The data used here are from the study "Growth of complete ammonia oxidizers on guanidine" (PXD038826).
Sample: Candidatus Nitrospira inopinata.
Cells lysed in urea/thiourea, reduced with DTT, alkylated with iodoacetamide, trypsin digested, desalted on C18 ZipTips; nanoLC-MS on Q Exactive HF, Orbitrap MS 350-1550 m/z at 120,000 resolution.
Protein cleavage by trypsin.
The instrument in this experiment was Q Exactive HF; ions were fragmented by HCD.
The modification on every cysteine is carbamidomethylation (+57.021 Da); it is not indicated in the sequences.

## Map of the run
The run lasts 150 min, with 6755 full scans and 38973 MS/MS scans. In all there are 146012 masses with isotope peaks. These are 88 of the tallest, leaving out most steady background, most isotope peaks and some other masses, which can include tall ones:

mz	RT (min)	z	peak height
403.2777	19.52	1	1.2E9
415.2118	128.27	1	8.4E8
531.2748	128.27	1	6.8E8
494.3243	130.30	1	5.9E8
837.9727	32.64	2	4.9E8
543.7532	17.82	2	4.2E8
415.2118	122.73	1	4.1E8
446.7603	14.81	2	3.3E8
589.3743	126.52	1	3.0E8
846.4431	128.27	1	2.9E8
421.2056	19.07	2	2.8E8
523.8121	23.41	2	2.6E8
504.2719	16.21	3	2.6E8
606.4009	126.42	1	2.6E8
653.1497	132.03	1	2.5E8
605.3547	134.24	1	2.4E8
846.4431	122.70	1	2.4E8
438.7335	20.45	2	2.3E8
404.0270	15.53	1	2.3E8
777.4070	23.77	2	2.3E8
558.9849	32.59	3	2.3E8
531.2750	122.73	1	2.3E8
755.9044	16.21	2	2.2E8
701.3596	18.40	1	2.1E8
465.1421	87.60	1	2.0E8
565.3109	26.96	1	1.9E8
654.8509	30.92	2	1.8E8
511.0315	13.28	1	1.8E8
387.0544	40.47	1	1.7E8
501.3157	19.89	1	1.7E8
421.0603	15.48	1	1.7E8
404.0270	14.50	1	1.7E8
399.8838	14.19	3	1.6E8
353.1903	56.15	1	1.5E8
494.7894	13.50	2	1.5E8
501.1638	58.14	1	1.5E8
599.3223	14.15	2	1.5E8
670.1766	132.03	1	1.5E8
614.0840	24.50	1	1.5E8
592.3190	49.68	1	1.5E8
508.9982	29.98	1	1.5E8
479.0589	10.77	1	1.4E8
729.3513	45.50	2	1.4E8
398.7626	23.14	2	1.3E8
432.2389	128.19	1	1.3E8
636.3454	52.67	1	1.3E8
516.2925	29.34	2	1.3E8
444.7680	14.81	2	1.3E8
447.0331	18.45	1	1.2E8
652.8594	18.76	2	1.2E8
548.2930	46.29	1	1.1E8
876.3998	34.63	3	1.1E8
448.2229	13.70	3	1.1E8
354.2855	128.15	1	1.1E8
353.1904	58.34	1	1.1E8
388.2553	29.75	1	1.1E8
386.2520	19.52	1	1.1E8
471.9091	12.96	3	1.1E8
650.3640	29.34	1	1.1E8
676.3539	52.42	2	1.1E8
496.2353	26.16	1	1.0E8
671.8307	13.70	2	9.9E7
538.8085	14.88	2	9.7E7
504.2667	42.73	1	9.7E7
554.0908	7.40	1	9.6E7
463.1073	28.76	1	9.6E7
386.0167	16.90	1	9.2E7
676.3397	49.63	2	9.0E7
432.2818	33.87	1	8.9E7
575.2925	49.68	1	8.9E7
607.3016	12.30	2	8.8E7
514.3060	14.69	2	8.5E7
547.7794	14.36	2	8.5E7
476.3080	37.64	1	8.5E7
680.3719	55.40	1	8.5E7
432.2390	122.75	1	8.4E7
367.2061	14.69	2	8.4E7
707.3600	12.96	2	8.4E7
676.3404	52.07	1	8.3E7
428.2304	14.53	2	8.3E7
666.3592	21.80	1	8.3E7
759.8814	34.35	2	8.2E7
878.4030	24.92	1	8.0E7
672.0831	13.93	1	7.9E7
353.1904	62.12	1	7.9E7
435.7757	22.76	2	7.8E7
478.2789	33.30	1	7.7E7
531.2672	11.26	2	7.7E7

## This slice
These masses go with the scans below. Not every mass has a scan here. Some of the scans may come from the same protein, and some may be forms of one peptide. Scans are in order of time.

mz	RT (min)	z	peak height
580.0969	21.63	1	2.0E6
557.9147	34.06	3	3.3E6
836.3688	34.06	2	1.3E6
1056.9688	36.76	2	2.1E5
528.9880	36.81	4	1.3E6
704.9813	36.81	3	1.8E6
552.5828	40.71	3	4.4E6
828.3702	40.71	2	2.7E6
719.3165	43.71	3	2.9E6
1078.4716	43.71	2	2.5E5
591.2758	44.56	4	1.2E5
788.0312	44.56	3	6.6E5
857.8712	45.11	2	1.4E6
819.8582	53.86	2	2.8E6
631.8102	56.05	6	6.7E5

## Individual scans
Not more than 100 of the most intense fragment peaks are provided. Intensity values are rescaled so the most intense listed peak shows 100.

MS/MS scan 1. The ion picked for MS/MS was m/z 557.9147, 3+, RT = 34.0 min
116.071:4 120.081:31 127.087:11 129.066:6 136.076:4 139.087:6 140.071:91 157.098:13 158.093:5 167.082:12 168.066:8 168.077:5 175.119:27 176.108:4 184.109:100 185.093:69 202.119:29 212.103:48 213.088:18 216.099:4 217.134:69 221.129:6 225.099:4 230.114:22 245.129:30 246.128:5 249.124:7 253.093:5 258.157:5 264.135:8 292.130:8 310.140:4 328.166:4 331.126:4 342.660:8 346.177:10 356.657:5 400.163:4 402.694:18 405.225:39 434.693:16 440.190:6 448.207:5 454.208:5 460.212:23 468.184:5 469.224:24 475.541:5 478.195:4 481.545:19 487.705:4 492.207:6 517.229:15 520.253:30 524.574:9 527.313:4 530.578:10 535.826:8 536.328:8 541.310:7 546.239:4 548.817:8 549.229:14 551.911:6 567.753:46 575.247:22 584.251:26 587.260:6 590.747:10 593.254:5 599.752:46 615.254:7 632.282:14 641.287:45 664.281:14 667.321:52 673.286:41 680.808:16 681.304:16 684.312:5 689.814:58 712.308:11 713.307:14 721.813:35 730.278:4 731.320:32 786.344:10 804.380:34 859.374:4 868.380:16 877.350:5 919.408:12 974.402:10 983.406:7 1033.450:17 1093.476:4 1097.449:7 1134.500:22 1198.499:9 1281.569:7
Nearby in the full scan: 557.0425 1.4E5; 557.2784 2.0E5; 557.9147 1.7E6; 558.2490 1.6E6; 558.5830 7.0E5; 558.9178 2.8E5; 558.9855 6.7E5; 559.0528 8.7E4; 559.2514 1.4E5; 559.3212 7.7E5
Suggested sequence: QTPFTNDHFDFM(ox)R (99%)
From: Putative Iron(III) dicitrate transport protein FecA (NITINOP_1884, A0A0S4KUJ1, Candidatus Nitrospira)
Annotation:
120.081	imm F
158.093	y_1-NH3
175.119	y_1
202.119	a_2
212.103	b_2-H2O
213.088	b_2-NH3
230.114	b_2
258.157	y_2-CH4SO
310.140	b_3-NH3
328.166	int(TPF-H2O)
331.126	int(TND)
346.177	int(TPF)
400.163	int(DHF)
402.694	y_6-CH4SO++
405.225	y_3-CH4SO
434.693	y_6++
468.184	int(TNDH)
469.224	y_3
478.195	int(FTND)
481.545	y_11+++
492.207	y_7++
517.229	y_8-CH4SO++
520.253	y_4-CH4SO
549.229	y_8++
551.911	precursor-H2O+++
567.753	y_9-CH4SO++
575.247	int(PFTND)
584.251	y_4
590.747	y_9-H2O++
593.254	b_10-H2O++
599.752	y_9++
641.287	y_10-CH4SO++
664.281	y_10-H2O++
667.321	y_5-CH4SO
673.286	y_10++
689.814	y_11-CH4SO++
712.308	int(PFTNDH)
713.307	y_5-H2O
721.813	y_11++
731.320	y_5
786.344	b_7-H2O
804.380	y_6-CH4SO
868.380	y_6
919.408	y_7-CH4SO
983.406	y_7
1033.450	y_8-CH4SO
1097.449	y_8
1134.500	y_9-CH4SO
1198.499	y_9
1281.569	y_10-CH4SO

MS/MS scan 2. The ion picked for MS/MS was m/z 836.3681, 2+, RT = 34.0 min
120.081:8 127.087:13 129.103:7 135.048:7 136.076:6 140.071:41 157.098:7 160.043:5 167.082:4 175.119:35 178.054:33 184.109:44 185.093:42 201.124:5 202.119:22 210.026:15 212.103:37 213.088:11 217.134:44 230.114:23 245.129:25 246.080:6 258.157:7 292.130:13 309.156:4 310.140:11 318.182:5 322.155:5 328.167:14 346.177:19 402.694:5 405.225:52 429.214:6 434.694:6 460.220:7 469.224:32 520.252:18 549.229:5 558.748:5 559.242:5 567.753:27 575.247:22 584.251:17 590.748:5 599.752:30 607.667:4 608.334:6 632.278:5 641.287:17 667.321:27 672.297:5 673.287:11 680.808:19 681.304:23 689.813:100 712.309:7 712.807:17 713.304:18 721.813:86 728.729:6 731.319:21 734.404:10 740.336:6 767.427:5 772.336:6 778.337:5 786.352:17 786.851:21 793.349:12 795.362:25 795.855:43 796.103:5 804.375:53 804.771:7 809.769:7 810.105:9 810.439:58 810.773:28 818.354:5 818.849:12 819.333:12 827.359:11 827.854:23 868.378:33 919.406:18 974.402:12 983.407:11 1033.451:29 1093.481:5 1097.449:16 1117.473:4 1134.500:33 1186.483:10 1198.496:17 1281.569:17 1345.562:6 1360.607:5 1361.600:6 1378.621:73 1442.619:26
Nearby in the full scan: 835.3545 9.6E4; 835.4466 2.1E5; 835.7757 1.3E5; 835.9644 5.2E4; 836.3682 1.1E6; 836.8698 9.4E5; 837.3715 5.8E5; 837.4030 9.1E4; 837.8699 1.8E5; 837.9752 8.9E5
The same neutral mass as scan 1, in a different charge state and at about the same time. Recurring here: that scan's y_6++, y_7, y_8, y_8++, y_9, y_9++, y_10++ and y_11++.
Suggested sequence: QTPFTNDHFDFM(ox)R (99%)
From: Putative Iron(III) dicitrate transport protein FecA (NITINOP_1884, A0A0S4KUJ1, Candidatus Nitrospira)
Annotation:
120.081	imm F
175.119	y_1
202.119	a_2
212.103	b_2-H2O
213.088	b_2-NH3
230.114	b_2
258.157	y_2-CH4SO
309.156	b_3-H2O
310.140	b_3-NH3
322.155	y_2
328.167	int(TPF-H2O)
346.177	int(TPF)
402.694	y_6-CH4SO++
405.225	y_3-CH4SO
434.694	y_6++
460.220	int(PFTN)
469.224	y_3
520.252	y_4-CH4SO
549.229	y_8++
567.753	y_9-CH4SO++
575.247	int(PFTND)
584.251	y_4
590.748	y_9-H2O++
599.752	y_9++
641.287	y_10-CH4SO++
667.321	y_5-CH4SO
672.297	b_6-NH3
673.287	y_10++
689.813	y_11-CH4SO++
712.309	int(PFTNDH)
712.807	y_11-H2O++
713.304	y_5-H2O
721.813	y_11++
731.319	y_5
740.336	y_12-CH4SO++
772.336	y_12++
804.375	y_6-CH4SO
827.359	precursor-H2O++
827.854	precursor-NH3++
868.378	y_6
919.406	y_7-CH4SO
983.407	y_7
1033.451	y_8-CH4SO
1097.449	y_8
1134.500	y_9-CH4SO
1186.483	b_10-NH3
1198.496	y_9
1281.569	y_10-CH4SO
1345.562	y_10
1378.621	y_11-CH4SO
1442.619	y_11

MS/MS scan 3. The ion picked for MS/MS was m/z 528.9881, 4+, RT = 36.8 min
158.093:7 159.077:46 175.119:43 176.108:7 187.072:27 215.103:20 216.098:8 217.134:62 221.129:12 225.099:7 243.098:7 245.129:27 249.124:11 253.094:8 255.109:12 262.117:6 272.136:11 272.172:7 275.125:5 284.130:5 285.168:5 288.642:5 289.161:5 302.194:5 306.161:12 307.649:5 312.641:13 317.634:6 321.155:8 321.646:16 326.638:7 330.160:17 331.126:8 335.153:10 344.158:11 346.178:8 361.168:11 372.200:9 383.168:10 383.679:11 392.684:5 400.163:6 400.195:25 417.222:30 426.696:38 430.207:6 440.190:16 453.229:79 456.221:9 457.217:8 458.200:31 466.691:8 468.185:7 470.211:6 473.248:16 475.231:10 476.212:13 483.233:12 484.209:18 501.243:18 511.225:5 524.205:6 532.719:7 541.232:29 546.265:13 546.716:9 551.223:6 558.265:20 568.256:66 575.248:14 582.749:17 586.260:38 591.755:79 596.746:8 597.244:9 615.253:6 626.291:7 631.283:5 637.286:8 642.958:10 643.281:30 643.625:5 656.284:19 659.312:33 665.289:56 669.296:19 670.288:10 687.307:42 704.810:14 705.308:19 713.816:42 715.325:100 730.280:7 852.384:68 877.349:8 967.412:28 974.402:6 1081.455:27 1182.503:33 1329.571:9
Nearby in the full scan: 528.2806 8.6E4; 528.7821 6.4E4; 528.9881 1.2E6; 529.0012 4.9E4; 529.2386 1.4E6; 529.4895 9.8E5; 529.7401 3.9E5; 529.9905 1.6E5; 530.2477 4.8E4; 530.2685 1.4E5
Suggested sequence: GEDRQTPFTNDHFDFMR (99%)
From: Putative Iron(III) dicitrate transport protein FecA (NITINOP_1884, A0A0S4KUJ1, Candidatus Nitrospira)
Annotation:
158.093	y_1-NH3
159.077	a_2
175.119	y_1
187.072	b_2
216.098	int(TN)
217.134	int(PF-CO)
221.129	int(FT-CO)
225.099	int(DH-CO)
245.129	int(PF)
249.124	int(FT)
253.094	int(DH)
272.136	int(DR)
285.168	int(RQ)
306.161	y_2
331.126	int(TND)
335.153	b_6-H2O++
344.158	b_6++
346.178	int(TPF)
383.679	b_7-H2O++
392.684	b_7++
400.163	int(DHF)
400.195	int(DRQ)
426.696	y_6++
430.207	a_4
440.190	b_4-H2O
453.229	y_3
457.217	b_8-H2O++
458.200	b_4
468.185	int(TNDH)
476.212	y_11+++
484.209	y_7++
501.243	int(DRQT)
532.719	y_8-NH3++
541.232	y_8++
558.265	a_5
568.256	y_4
575.248	int(PFTND)
582.749	y_9-H2O++
586.260	b_5
591.755	y_9++
631.283	b_11++
642.958	y_15+++
656.284	y_10-H2O++
659.312	a_6
665.289	y_10++
669.296	b_6-H2O
687.307	b_6
704.810	y_11-H2O++
705.308	y_11-NH3++
713.816	y_11++
715.325	y_5
852.384	y_6
967.412	y_7
1081.455	y_8
1182.503	y_9
1329.571	y_10

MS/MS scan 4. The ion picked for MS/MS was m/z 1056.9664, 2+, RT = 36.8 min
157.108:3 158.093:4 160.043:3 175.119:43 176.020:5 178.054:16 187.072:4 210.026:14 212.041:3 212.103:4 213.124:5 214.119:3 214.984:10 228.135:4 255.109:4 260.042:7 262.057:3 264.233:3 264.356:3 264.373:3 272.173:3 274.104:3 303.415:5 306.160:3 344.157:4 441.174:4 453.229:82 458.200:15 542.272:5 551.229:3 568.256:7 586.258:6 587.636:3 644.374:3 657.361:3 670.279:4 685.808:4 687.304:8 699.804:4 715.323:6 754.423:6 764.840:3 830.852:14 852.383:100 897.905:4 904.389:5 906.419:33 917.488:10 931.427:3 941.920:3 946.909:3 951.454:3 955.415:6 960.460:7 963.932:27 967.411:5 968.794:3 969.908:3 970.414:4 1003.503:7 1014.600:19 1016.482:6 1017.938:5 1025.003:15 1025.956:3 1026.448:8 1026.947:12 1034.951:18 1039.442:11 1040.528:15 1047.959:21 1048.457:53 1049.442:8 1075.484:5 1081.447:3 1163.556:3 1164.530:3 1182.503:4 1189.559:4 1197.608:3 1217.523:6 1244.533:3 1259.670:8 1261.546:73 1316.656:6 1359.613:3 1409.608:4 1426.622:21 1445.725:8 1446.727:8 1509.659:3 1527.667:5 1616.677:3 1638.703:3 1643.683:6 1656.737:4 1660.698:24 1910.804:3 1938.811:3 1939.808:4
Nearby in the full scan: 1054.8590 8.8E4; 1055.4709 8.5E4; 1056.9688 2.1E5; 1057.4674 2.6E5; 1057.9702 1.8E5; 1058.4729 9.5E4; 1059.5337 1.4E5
Same neutral mass as scan 3, in a different charge state and at about the same time. Shared peaks include that scan's y_2, y_3, y_4, y_5, y_6, y_7, y_8 and y_9.
Suggested sequence: GEDRQTPFTNDHFDFMR (99%)
From: Putative Iron(III) dicitrate transport protein FecA (NITINOP_1884, A0A0S4KUJ1, Candidatus Nitrospira)
Annotation:
157.108	y_1-H2O
158.093	y_1-NH3
175.119	y_1
187.072	b_2
274.104	a_3
306.160	y_2
441.174	b_4-NH3
453.229	y_3
458.200	b_4
551.229	y_4-NH3
568.256	y_4
586.258	b_5
670.279	b_6-NH3
687.304	b_6
699.804	b_12++
715.323	y_5
830.852	b_14++
852.383	y_6
897.905	y_14-NH3++
904.389	b_15++
906.419	y_14++
931.427	b_8
955.415	y_15-NH3++
963.932	y_15++
967.411	y_7
969.908	b_16++
970.414	b_16++ isotope
1047.959	precursor-H2O++
1048.457	precursor-NH3++
1081.447	y_8
1182.503	y_9
1261.546	b_11
1409.608	y_11-NH3
1426.622	y_11
1509.659	y_12-H2O
1527.667	y_12
1638.703	y_13-NH3
1643.683	b_14-NH3
1660.698	b_14
1910.804	a_16
1938.811	b_16
1939.808	b_16 isotope

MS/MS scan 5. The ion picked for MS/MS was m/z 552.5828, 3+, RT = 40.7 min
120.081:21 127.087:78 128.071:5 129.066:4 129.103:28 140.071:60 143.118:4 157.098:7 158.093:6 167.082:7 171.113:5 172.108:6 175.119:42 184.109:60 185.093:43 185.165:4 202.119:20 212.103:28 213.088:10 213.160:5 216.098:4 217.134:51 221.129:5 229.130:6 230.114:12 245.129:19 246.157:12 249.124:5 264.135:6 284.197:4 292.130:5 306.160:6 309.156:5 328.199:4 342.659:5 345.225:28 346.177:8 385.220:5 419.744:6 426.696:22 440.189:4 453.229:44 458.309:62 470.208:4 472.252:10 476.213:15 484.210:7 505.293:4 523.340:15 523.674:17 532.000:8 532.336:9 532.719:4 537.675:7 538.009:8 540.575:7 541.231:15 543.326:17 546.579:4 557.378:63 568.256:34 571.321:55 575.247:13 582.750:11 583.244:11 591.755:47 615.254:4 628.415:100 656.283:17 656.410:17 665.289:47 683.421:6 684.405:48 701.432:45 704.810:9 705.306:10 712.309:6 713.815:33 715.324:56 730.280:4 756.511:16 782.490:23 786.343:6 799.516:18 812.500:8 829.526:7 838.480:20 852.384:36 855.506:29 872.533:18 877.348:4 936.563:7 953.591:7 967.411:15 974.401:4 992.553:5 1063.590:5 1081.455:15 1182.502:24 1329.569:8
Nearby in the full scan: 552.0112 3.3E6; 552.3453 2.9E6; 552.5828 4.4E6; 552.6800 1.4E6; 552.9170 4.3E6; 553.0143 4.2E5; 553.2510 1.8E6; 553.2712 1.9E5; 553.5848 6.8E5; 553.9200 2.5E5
Against scan 2, the neutral mass is about 16.00 Da lighter. Shared peaks include that scan's b_2 and y_1. Moved by the same mass: that scan's y_2 to 306.160, y_3 to 453.229, y_4 to 568.256, y_5 to 715.324, y_6 to 852.384.
Suggested sequence: QTPFTNDHFDFMR (99%)
From: Putative Iron(III) dicitrate transport protein FecA (NITINOP_1884, A0A0S4KUJ1, Candidatus Nitrospira)
Annotation:
120.081	imm F
158.093	y_1-NH3
175.119	y_1
202.119	a_2
212.103	b_2-H2O
213.088	b_2-NH3
230.114	b_2
306.160	y_2
309.156	b_3-H2O
346.177	int(TPF)
426.696	y_6++
453.229	y_3
476.213	y_11+++
484.210	y_7++
532.719	y_8-NH3++
541.231	y_8++
546.579	precursor-H2O+++
568.256	y_4
575.247	int(PFTND)
582.750	y_9-H2O++
583.244	y_9-NH3++
591.755	y_9++
656.283	y_10-H2O++
665.289	y_10++
704.810	y_11-H2O++
705.306	y_11-NH3++
712.309	int(PFTNDH)
713.815	y_11++
715.324	y_5
786.343	b_7-H2O
852.384	y_6
967.411	y_7
1081.455	y_8
1182.502	y_9
1329.569	y_10

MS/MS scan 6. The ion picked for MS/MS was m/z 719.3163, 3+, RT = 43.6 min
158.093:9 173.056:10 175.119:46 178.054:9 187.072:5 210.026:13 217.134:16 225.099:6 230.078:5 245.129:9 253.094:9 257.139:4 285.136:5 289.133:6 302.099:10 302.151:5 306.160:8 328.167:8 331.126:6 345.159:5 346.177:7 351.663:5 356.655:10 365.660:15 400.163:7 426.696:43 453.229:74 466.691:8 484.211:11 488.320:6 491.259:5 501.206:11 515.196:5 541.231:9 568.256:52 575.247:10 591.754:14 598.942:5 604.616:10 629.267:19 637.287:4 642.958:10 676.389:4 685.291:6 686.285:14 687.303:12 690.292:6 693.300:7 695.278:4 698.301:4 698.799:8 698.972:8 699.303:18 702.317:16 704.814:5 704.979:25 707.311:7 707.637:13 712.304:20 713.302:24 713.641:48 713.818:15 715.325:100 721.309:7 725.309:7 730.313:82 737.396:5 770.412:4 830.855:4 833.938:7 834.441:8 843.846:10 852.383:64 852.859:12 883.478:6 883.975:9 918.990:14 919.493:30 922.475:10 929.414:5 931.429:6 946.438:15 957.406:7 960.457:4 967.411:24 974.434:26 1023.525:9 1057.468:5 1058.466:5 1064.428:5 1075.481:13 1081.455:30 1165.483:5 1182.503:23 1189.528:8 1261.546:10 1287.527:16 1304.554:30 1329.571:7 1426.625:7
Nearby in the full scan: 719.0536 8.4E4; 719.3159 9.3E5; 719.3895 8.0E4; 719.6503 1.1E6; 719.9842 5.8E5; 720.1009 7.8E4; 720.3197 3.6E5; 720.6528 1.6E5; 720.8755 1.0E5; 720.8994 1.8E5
Compared with scan 3, this peptide measures about 43.00 Da heavier. Recurring here: scan 3's y_7++, y_8, y_8++, y_9, y_9++, y_10, y_11++ and y_15+++. Shifted by that mass, divided by the ion's charge: that scan's b_2 to 230.078, b_4 to 501.206, b_5 to 629.267, b_6 to 730.313, b_6++ to 365.660.
Suggested sequence: (carb)-GEDRQTPFTNDHFDFMR (70%); else none of these (30%)
From: Putative Iron(III) dicitrate transport protein FecA (NITINOP_1884, A0A0S4KUJ1, Candidatus Nitrospira), if the peptide is right
Annotation:
158.093	y_1-NH3
175.119	y_1
217.134	int(PF-CO)
225.099	int(DH-CO)
230.078	b_2
245.129	int(PF)
253.094	int(DH)
257.139	int(HF-CO)
285.136	int(HF)
289.133	y_2-NH3
306.160	y_2
328.167	int(TPF-H2O)
331.126	int(TND)
346.177	int(TPF)
356.655	b_6-H2O++
365.660	b_6++
400.163	int(DHF)
426.696	y_6++
453.229	y_3
484.211	y_7++
501.206	b_4
541.231	y_8++
568.256	y_4
575.247	int(PFTND)
591.754	y_9++
604.616	y_14+++
629.267	b_5
642.958	y_15+++
698.301	y_5-NH3
702.317	a_6
704.814	y_11-H2O++
712.304	b_6-H2O
713.641	precursor-NH3+++
713.818	y_11++
715.325	y_5
721.309	b_12++
730.313	b_6
843.846	b_14-NH3++
852.383	y_6
946.438	a_8
957.406	b_8-NH3
967.411	y_7
974.434	b_8
1057.468	b_9-H2O
1058.466	b_9-NH3
1064.428	y_8-NH3
1075.481	b_9
1081.455	y_8
1165.483	y_9-NH3
1182.503	y_9
1189.528	b_10
1287.527	b_11-NH3
1304.554	b_11
1329.571	y_10
1426.625	y_11

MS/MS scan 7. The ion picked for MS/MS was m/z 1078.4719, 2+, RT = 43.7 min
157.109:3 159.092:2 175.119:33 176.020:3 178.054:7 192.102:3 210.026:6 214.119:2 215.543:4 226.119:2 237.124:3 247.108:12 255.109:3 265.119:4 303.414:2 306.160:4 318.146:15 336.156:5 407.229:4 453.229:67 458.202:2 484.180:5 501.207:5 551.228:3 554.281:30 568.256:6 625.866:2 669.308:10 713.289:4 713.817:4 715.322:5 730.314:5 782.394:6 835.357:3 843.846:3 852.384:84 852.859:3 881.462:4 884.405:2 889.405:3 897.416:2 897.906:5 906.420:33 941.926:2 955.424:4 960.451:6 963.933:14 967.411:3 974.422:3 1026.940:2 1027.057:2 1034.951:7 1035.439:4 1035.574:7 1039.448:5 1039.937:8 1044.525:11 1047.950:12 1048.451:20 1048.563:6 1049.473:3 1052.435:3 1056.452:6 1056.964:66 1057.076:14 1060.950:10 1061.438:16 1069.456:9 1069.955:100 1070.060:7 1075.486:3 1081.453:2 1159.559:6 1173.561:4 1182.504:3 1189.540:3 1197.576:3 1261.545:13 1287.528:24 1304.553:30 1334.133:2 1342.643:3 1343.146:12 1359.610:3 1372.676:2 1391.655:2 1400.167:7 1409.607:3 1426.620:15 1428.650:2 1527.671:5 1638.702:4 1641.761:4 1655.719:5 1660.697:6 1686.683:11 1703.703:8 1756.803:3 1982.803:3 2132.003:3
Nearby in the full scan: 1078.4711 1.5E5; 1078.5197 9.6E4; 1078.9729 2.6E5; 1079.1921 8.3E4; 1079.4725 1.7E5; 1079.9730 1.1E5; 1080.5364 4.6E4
Against scan 3, the neutral mass is about 43.01 Da heavier. Recurring here: scan 3's y_3, y_4, y_5, y_6, y_7, y_8, y_9 and y_11++. Shifted by that mass: scan 3's b_4 to 501.207, b_6 to 730.314.
Suggested sequence: (carb)-GEDRQTPFTNDHFDFMR (75%); else none of these (25%)
From: Putative Iron(III) dicitrate transport protein FecA (NITINOP_1884, A0A0S4KUJ1, Candidatus Nitrospira), if the peptide is right
Annotation:
157.109	y_1-H2O
175.119	y_1
306.160	y_2
453.229	y_3
484.180	b_4-NH3
501.207	b_4
551.228	y_4-NH3
568.256	y_4
713.289	b_6-NH3
713.817	y_11++
715.322	y_5
730.314	b_6
835.357	y_6-NH3
843.846	b_14-NH3++
852.384	y_6
897.416	y_14-H2O++
897.906	y_14-NH3++
906.420	y_14++
955.424	y_15-NH3++
963.933	y_15++
967.411	y_7
1069.456	precursor-H2O++
1069.955	precursor-NH3++
1075.486	b_9
1081.453	y_8
1182.504	y_9
1287.528	b_11-NH3
1304.553	b_11
1409.607	y_11-NH3
1426.620	y_11
1527.671	y_12
1638.702	y_13-NH3
1655.719	y_13
1686.683	b_14-NH3
1703.703	b_14

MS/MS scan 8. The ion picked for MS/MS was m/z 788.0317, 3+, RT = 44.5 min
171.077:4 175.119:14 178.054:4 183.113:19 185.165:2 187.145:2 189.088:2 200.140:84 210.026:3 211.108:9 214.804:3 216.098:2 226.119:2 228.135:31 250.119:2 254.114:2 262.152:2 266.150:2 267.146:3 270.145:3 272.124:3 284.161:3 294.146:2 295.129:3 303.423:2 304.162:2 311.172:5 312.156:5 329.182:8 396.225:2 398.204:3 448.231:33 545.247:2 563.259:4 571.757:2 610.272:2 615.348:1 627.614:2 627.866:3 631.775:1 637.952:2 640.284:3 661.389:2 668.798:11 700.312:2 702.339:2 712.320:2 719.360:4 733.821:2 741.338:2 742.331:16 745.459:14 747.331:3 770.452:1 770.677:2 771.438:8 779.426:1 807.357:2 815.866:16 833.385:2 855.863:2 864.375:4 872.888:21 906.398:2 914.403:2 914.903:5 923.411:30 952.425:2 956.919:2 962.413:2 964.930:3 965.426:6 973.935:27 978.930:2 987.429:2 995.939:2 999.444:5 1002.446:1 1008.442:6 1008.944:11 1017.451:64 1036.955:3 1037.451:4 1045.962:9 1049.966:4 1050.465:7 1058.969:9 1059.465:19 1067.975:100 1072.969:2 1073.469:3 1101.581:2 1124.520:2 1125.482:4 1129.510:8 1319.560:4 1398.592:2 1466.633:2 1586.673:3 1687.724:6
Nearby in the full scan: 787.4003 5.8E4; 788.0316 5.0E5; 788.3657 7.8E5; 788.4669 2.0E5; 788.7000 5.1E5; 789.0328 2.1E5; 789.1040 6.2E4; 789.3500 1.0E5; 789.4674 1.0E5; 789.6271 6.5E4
Suggested sequence: NLTSTTNFFGHYMERDWSR (99%)
From: Putative Iron(III) dicitrate transport protein FecA (NITINOP_1884, A0A0S4KUJ1, Candidatus Nitrospira)
Annotation:
171.077	int(TS-H2O)
175.119	y_1
189.088	int(TS)
200.140	a_2
211.108	b_2-NH3
216.098	int(TN)
228.135	b_2
262.152	y_2
311.172	b_3-H2O
312.156	b_3-NH3
329.182	b_3
398.204	b_4-H2O
448.231	y_3
545.247	y_4-H2O
563.259	y_4
571.757	y_8++
631.775	y_9-NH3++
640.284	y_9++
668.798	y_10++
702.339	y_5-NH3
712.320	y_17+++
719.360	y_5
733.821	y_11-NH3++
742.331	y_11++
807.357	y_12-NH3++
815.866	y_12++
864.375	y_13-NH3++
872.888	y_13++
914.403	y_14-H2O++
914.903	y_14-NH3++
923.411	y_14++
962.413	y_7-NH3
964.930	y_15-H2O++
965.426	y_15-NH3++
973.935	y_15++
1008.442	y_16-H2O++
1008.944	y_16-NH3++
1017.451	y_16++
1058.969	y_17-H2O++
1059.465	y_17-NH3++
1067.975	y_17++
1124.520	y_18++
1125.482	y_8-NH3
1319.560	y_10-NH3
1466.633	y_11-NH3

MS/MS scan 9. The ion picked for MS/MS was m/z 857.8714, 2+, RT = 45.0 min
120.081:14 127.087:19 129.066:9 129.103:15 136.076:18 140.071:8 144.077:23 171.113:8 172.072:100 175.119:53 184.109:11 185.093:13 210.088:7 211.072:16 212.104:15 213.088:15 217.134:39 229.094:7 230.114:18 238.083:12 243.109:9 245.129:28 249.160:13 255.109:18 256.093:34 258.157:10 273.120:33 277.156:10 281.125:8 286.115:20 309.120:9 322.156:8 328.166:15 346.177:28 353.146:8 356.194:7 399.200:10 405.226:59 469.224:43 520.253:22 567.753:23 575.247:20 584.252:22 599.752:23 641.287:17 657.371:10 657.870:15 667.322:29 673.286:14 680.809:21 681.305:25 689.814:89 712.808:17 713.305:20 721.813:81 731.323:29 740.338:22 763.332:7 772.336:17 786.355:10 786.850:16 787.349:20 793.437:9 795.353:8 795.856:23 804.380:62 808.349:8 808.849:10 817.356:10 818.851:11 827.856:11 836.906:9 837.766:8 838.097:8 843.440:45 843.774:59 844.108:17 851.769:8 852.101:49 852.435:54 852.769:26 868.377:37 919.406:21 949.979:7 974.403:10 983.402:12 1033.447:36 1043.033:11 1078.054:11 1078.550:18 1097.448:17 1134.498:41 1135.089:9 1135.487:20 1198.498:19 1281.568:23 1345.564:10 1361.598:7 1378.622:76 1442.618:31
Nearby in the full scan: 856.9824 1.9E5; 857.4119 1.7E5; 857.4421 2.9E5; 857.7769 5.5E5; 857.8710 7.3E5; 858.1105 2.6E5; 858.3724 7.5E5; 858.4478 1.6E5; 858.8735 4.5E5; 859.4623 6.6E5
Compared with scan 1, this peptide measures about 43.01 Da heavier. Shared peaks include that scan's y_5, y_6, y_7, y_8, y_9, y_9++, y_10++ and y_11++. Moved by the same mass: that scan's b_2 to 273.120.
Suggested sequence: (carb)-QTPFTNDHFDFM(ox)R (90%)
From: Putative Iron(III) dicitrate transport protein FecA (NITINOP_1884, A0A0S4KUJ1, Candidatus Nitrospira)
Annotation:
120.081	imm F
144.077	a_1
172.072	b_1
175.119	y_1
255.109	b_2-H2O
256.093	b_2-NH3
258.157	y_2-CH4SO
273.120	b_2
322.156	y_2
328.166	int(TPF-H2O)
346.177	int(TPF)
353.146	b_3-NH3
405.226	y_3-CH4SO
469.224	y_3
520.253	y_4-CH4SO
567.753	y_9-CH4SO++
575.247	int(PFTND)
584.252	y_4
599.752	y_9++
641.287	y_10-CH4SO++
667.322	y_5-CH4SO
673.286	y_10++
689.814	y_11-CH4SO++
712.808	y_11-H2O++
713.305	y_5-H2O
721.813	y_11++
731.323	y_5
740.338	y_12-CH4SO++
763.332	y_12-H2O++
772.336	y_12++
804.380	y_6-CH4SO
868.377	y_6
919.406	y_7-CH4SO
983.402	y_7
1033.447	y_8-CH4SO
1097.448	y_8
1134.498	y_9-CH4SO
1198.498	y_9
1281.568	y_10-CH4SO
1345.564	y_10
1378.622	y_11-CH4SO
1442.618	y_11

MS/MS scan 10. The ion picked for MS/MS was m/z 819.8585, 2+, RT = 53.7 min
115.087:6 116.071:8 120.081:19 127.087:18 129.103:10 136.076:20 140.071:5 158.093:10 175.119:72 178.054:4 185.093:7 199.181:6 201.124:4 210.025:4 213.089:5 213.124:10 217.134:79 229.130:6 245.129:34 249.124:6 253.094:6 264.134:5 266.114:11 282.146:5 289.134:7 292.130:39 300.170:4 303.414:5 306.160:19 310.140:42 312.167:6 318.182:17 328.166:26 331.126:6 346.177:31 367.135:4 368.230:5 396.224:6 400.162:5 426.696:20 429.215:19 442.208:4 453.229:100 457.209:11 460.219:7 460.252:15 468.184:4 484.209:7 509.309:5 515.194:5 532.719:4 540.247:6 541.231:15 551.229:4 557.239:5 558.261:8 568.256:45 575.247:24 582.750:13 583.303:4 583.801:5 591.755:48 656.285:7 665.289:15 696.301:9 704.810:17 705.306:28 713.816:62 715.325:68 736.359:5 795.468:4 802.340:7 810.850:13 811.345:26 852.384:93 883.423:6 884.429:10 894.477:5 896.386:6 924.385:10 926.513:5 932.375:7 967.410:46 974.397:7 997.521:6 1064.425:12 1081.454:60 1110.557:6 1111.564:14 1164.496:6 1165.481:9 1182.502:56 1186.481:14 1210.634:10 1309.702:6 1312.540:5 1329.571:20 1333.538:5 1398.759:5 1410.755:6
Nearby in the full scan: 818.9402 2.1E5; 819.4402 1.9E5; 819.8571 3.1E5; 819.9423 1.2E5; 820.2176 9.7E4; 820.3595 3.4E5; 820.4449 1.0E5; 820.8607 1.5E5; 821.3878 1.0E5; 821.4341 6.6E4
Compared with scan 5, this peptide measures about 17.02 Da lighter. The peaks in common include that scan's y_7++, y_8, y_8++, y_9, y_9++, y_10, y_10++ and y_11++. Shifted by that mass: scan 5's b_2 to 213.089.
Suggested sequence: (pyro)-QTPFTNDHFDFMR (99%)
From: Putative Iron(III) dicitrate transport protein FecA (NITINOP_1884, A0A0S4KUJ1, Candidatus Nitrospira)
Annotation:
120.081	imm F
158.093	y_1-NH3
175.119	y_1
185.093	a_2
213.089	b_2
217.134	int(PF-CO)
245.129	int(PF)
249.124	int(FT)
253.094	int(DH)
282.146	a_3
289.134	y_2-NH3
292.130	b_3-H2O
306.160	y_2
310.140	b_3
328.166	int(TPF-H2O)
331.126	int(TND)
346.177	int(TPF)
367.135	int(NDH)
400.162	int(DHF)
426.696	y_6++
429.215	a_4
453.229	y_3
457.209	b_4
460.219	int(PFTN)
468.184	int(TNDH)
484.209	y_7++
515.194	int(DHFD)
532.719	y_8-NH3++
540.247	b_5-H2O
541.231	y_8++
551.229	y_4-NH3
558.261	b_5
568.256	y_4
575.247	int(PFTND)
582.750	y_9-H2O++
591.755	y_9++
656.285	y_10-H2O++
665.289	y_10++
704.810	y_11-H2O++
705.306	y_11-NH3++
713.816	y_11++
715.325	y_5
810.850	precursor-H2O++
811.345	precursor-NH3++
852.384	y_6
896.386	a_8
924.385	b_8
967.410	y_7
1064.425	y_8-NH3
1081.454	y_8
1164.496	y_9-H2O
1165.481	y_9-NH3
1182.502	y_9
1186.481	b_10
1312.540	y_10-NH3
1329.571	y_10

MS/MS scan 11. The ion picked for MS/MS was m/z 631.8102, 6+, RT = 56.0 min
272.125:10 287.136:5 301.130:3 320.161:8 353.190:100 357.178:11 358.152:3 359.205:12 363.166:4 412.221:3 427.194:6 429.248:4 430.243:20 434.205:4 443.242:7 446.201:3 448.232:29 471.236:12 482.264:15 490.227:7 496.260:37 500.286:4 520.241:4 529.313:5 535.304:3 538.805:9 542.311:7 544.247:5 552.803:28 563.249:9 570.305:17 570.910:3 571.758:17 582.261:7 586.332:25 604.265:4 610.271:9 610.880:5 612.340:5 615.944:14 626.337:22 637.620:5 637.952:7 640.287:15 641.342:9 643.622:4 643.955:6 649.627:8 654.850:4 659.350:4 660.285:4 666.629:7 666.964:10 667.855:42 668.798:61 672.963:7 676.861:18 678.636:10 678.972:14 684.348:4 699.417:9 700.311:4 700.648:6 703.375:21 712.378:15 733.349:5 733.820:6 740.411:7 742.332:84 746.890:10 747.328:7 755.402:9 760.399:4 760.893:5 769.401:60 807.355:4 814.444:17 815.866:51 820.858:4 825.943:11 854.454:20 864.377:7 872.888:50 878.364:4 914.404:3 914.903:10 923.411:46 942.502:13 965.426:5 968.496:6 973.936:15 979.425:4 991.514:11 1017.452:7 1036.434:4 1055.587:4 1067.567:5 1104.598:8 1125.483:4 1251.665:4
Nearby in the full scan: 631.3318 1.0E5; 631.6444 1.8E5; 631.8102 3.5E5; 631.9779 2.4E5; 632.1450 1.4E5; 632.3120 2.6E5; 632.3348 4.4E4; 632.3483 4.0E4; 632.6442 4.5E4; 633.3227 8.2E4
Suggested sequence: LGYHVAVNHLFTANLTSTTNFFGHYMERDWSR via the M+1 peak (99%)
From: Putative Iron(III) dicitrate transport protein FecA (NITINOP_1884, A0A0S4KUJ1, Candidatus Nitrospira)
Annotation:
287.136	int(TAN)
301.130	int(YH)
320.161	int(FTA)
358.152	int(GYH)
363.166	int(TNF)
427.194	y_9+++
434.205	int(FTAN)
443.242	a_4
446.201	y_10+++
448.232	y_3
471.236	b_4
490.227	y_7++
496.260	b_9++
542.311	a_5
544.247	y_12+++
552.803	b_10++
570.305	b_5
571.758	y_8++
582.261	y_13+++
615.944	y_14+++
626.337	b_11++
640.287	y_9++
641.342	b_6
649.627	y_15+++
660.285	y_10-NH3++
667.855	b_12-H2O++
668.798	y_10++
676.861	b_12++
678.636	y_16+++
678.972	y_16+++ isotope
703.375	b_13-H2O++
712.378	b_13++
733.820	y_11-NH3++
740.411	b_7
742.332	y_11++
760.399	b_14-H2O++
760.893	b_14-NH3++
769.401	b_14++
807.355	y_12-NH3++
815.866	y_12++
825.943	b_15++
854.454	b_8
864.377	y_13-NH3++
872.888	y_13++
914.404	y_14-H2O++
914.903	y_14-NH3++
923.411	y_14++
965.426	y_15-NH3++
973.936	y_15++
991.514	b_9
1017.452	y_16++
1104.598	b_10
1125.483	y_8-NH3
1251.665	b_11

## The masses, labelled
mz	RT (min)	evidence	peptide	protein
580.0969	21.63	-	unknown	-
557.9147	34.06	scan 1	QTPFTNDHFDFM(ox)R	Putative Iron(III) dicitrate transport protein FecA (A0A0S4KUJ1)
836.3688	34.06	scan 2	QTPFTNDHFDFM(ox)R	Putative Iron(III) dicitrate transport protein FecA (A0A0S4KUJ1)
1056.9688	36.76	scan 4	GEDRQTPFTNDHFDFMR	Putative Iron(III) dicitrate transport protein FecA (A0A0S4KUJ1)
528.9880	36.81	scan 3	GEDRQTPFTNDHFDFMR	Putative Iron(III) dicitrate transport protein FecA (A0A0S4KUJ1)
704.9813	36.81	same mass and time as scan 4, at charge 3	GEDRQTPFTNDHFDFMR	Putative Iron(III) dicitrate transport protein FecA (A0A0S4KUJ1)
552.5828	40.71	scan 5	QTPFTNDHFDFMR	Putative Iron(III) dicitrate transport protein FecA (A0A0S4KUJ1)
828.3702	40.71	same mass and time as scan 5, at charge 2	QTPFTNDHFDFMR	Putative Iron(III) dicitrate transport protein FecA (A0A0S4KUJ1)
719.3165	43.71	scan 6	(carb)-GEDRQTPFTNDHFDFMR (uncertain)	Putative Iron(III) dicitrate transport protein FecA (A0A0S4KUJ1), if the peptide is right
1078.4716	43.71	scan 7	(carb)-GEDRQTPFTNDHFDFMR (uncertain)	Putative Iron(III) dicitrate transport protein FecA (A0A0S4KUJ1), if the peptide is right
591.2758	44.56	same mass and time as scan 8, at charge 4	NLTSTTNFFGHYMERDWSR	Putative Iron(III) dicitrate transport protein FecA (A0A0S4KUJ1)
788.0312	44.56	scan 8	NLTSTTNFFGHYMERDWSR	Putative Iron(III) dicitrate transport protein FecA (A0A0S4KUJ1)
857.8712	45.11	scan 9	(carb)-QTPFTNDHFDFM(ox)R	Putative Iron(III) dicitrate transport protein FecA (A0A0S4KUJ1)
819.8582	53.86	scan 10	(pyro)-QTPFTNDHFDFMR	Putative Iron(III) dicitrate transport protein FecA (A0A0S4KUJ1)
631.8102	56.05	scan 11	LGYHVAVNHLFTANLTSTTNFFGHYMERDWSR via the M+1 peak	Putative Iron(III) dicitrate transport protein FecA (A0A0S4KUJ1)

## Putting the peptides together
- Scans 1, 2, 3, 4, 5, 8, 9, 10 and 11: 4 peptides of Putative Iron(III) dicitrate transport protein FecA (NITINOP_1884, A0A0S4KUJ1, Candidatus Nitrospira). These scans cover residues 302-350 of its 790 residues. Scans 6 and 7 may belong here too.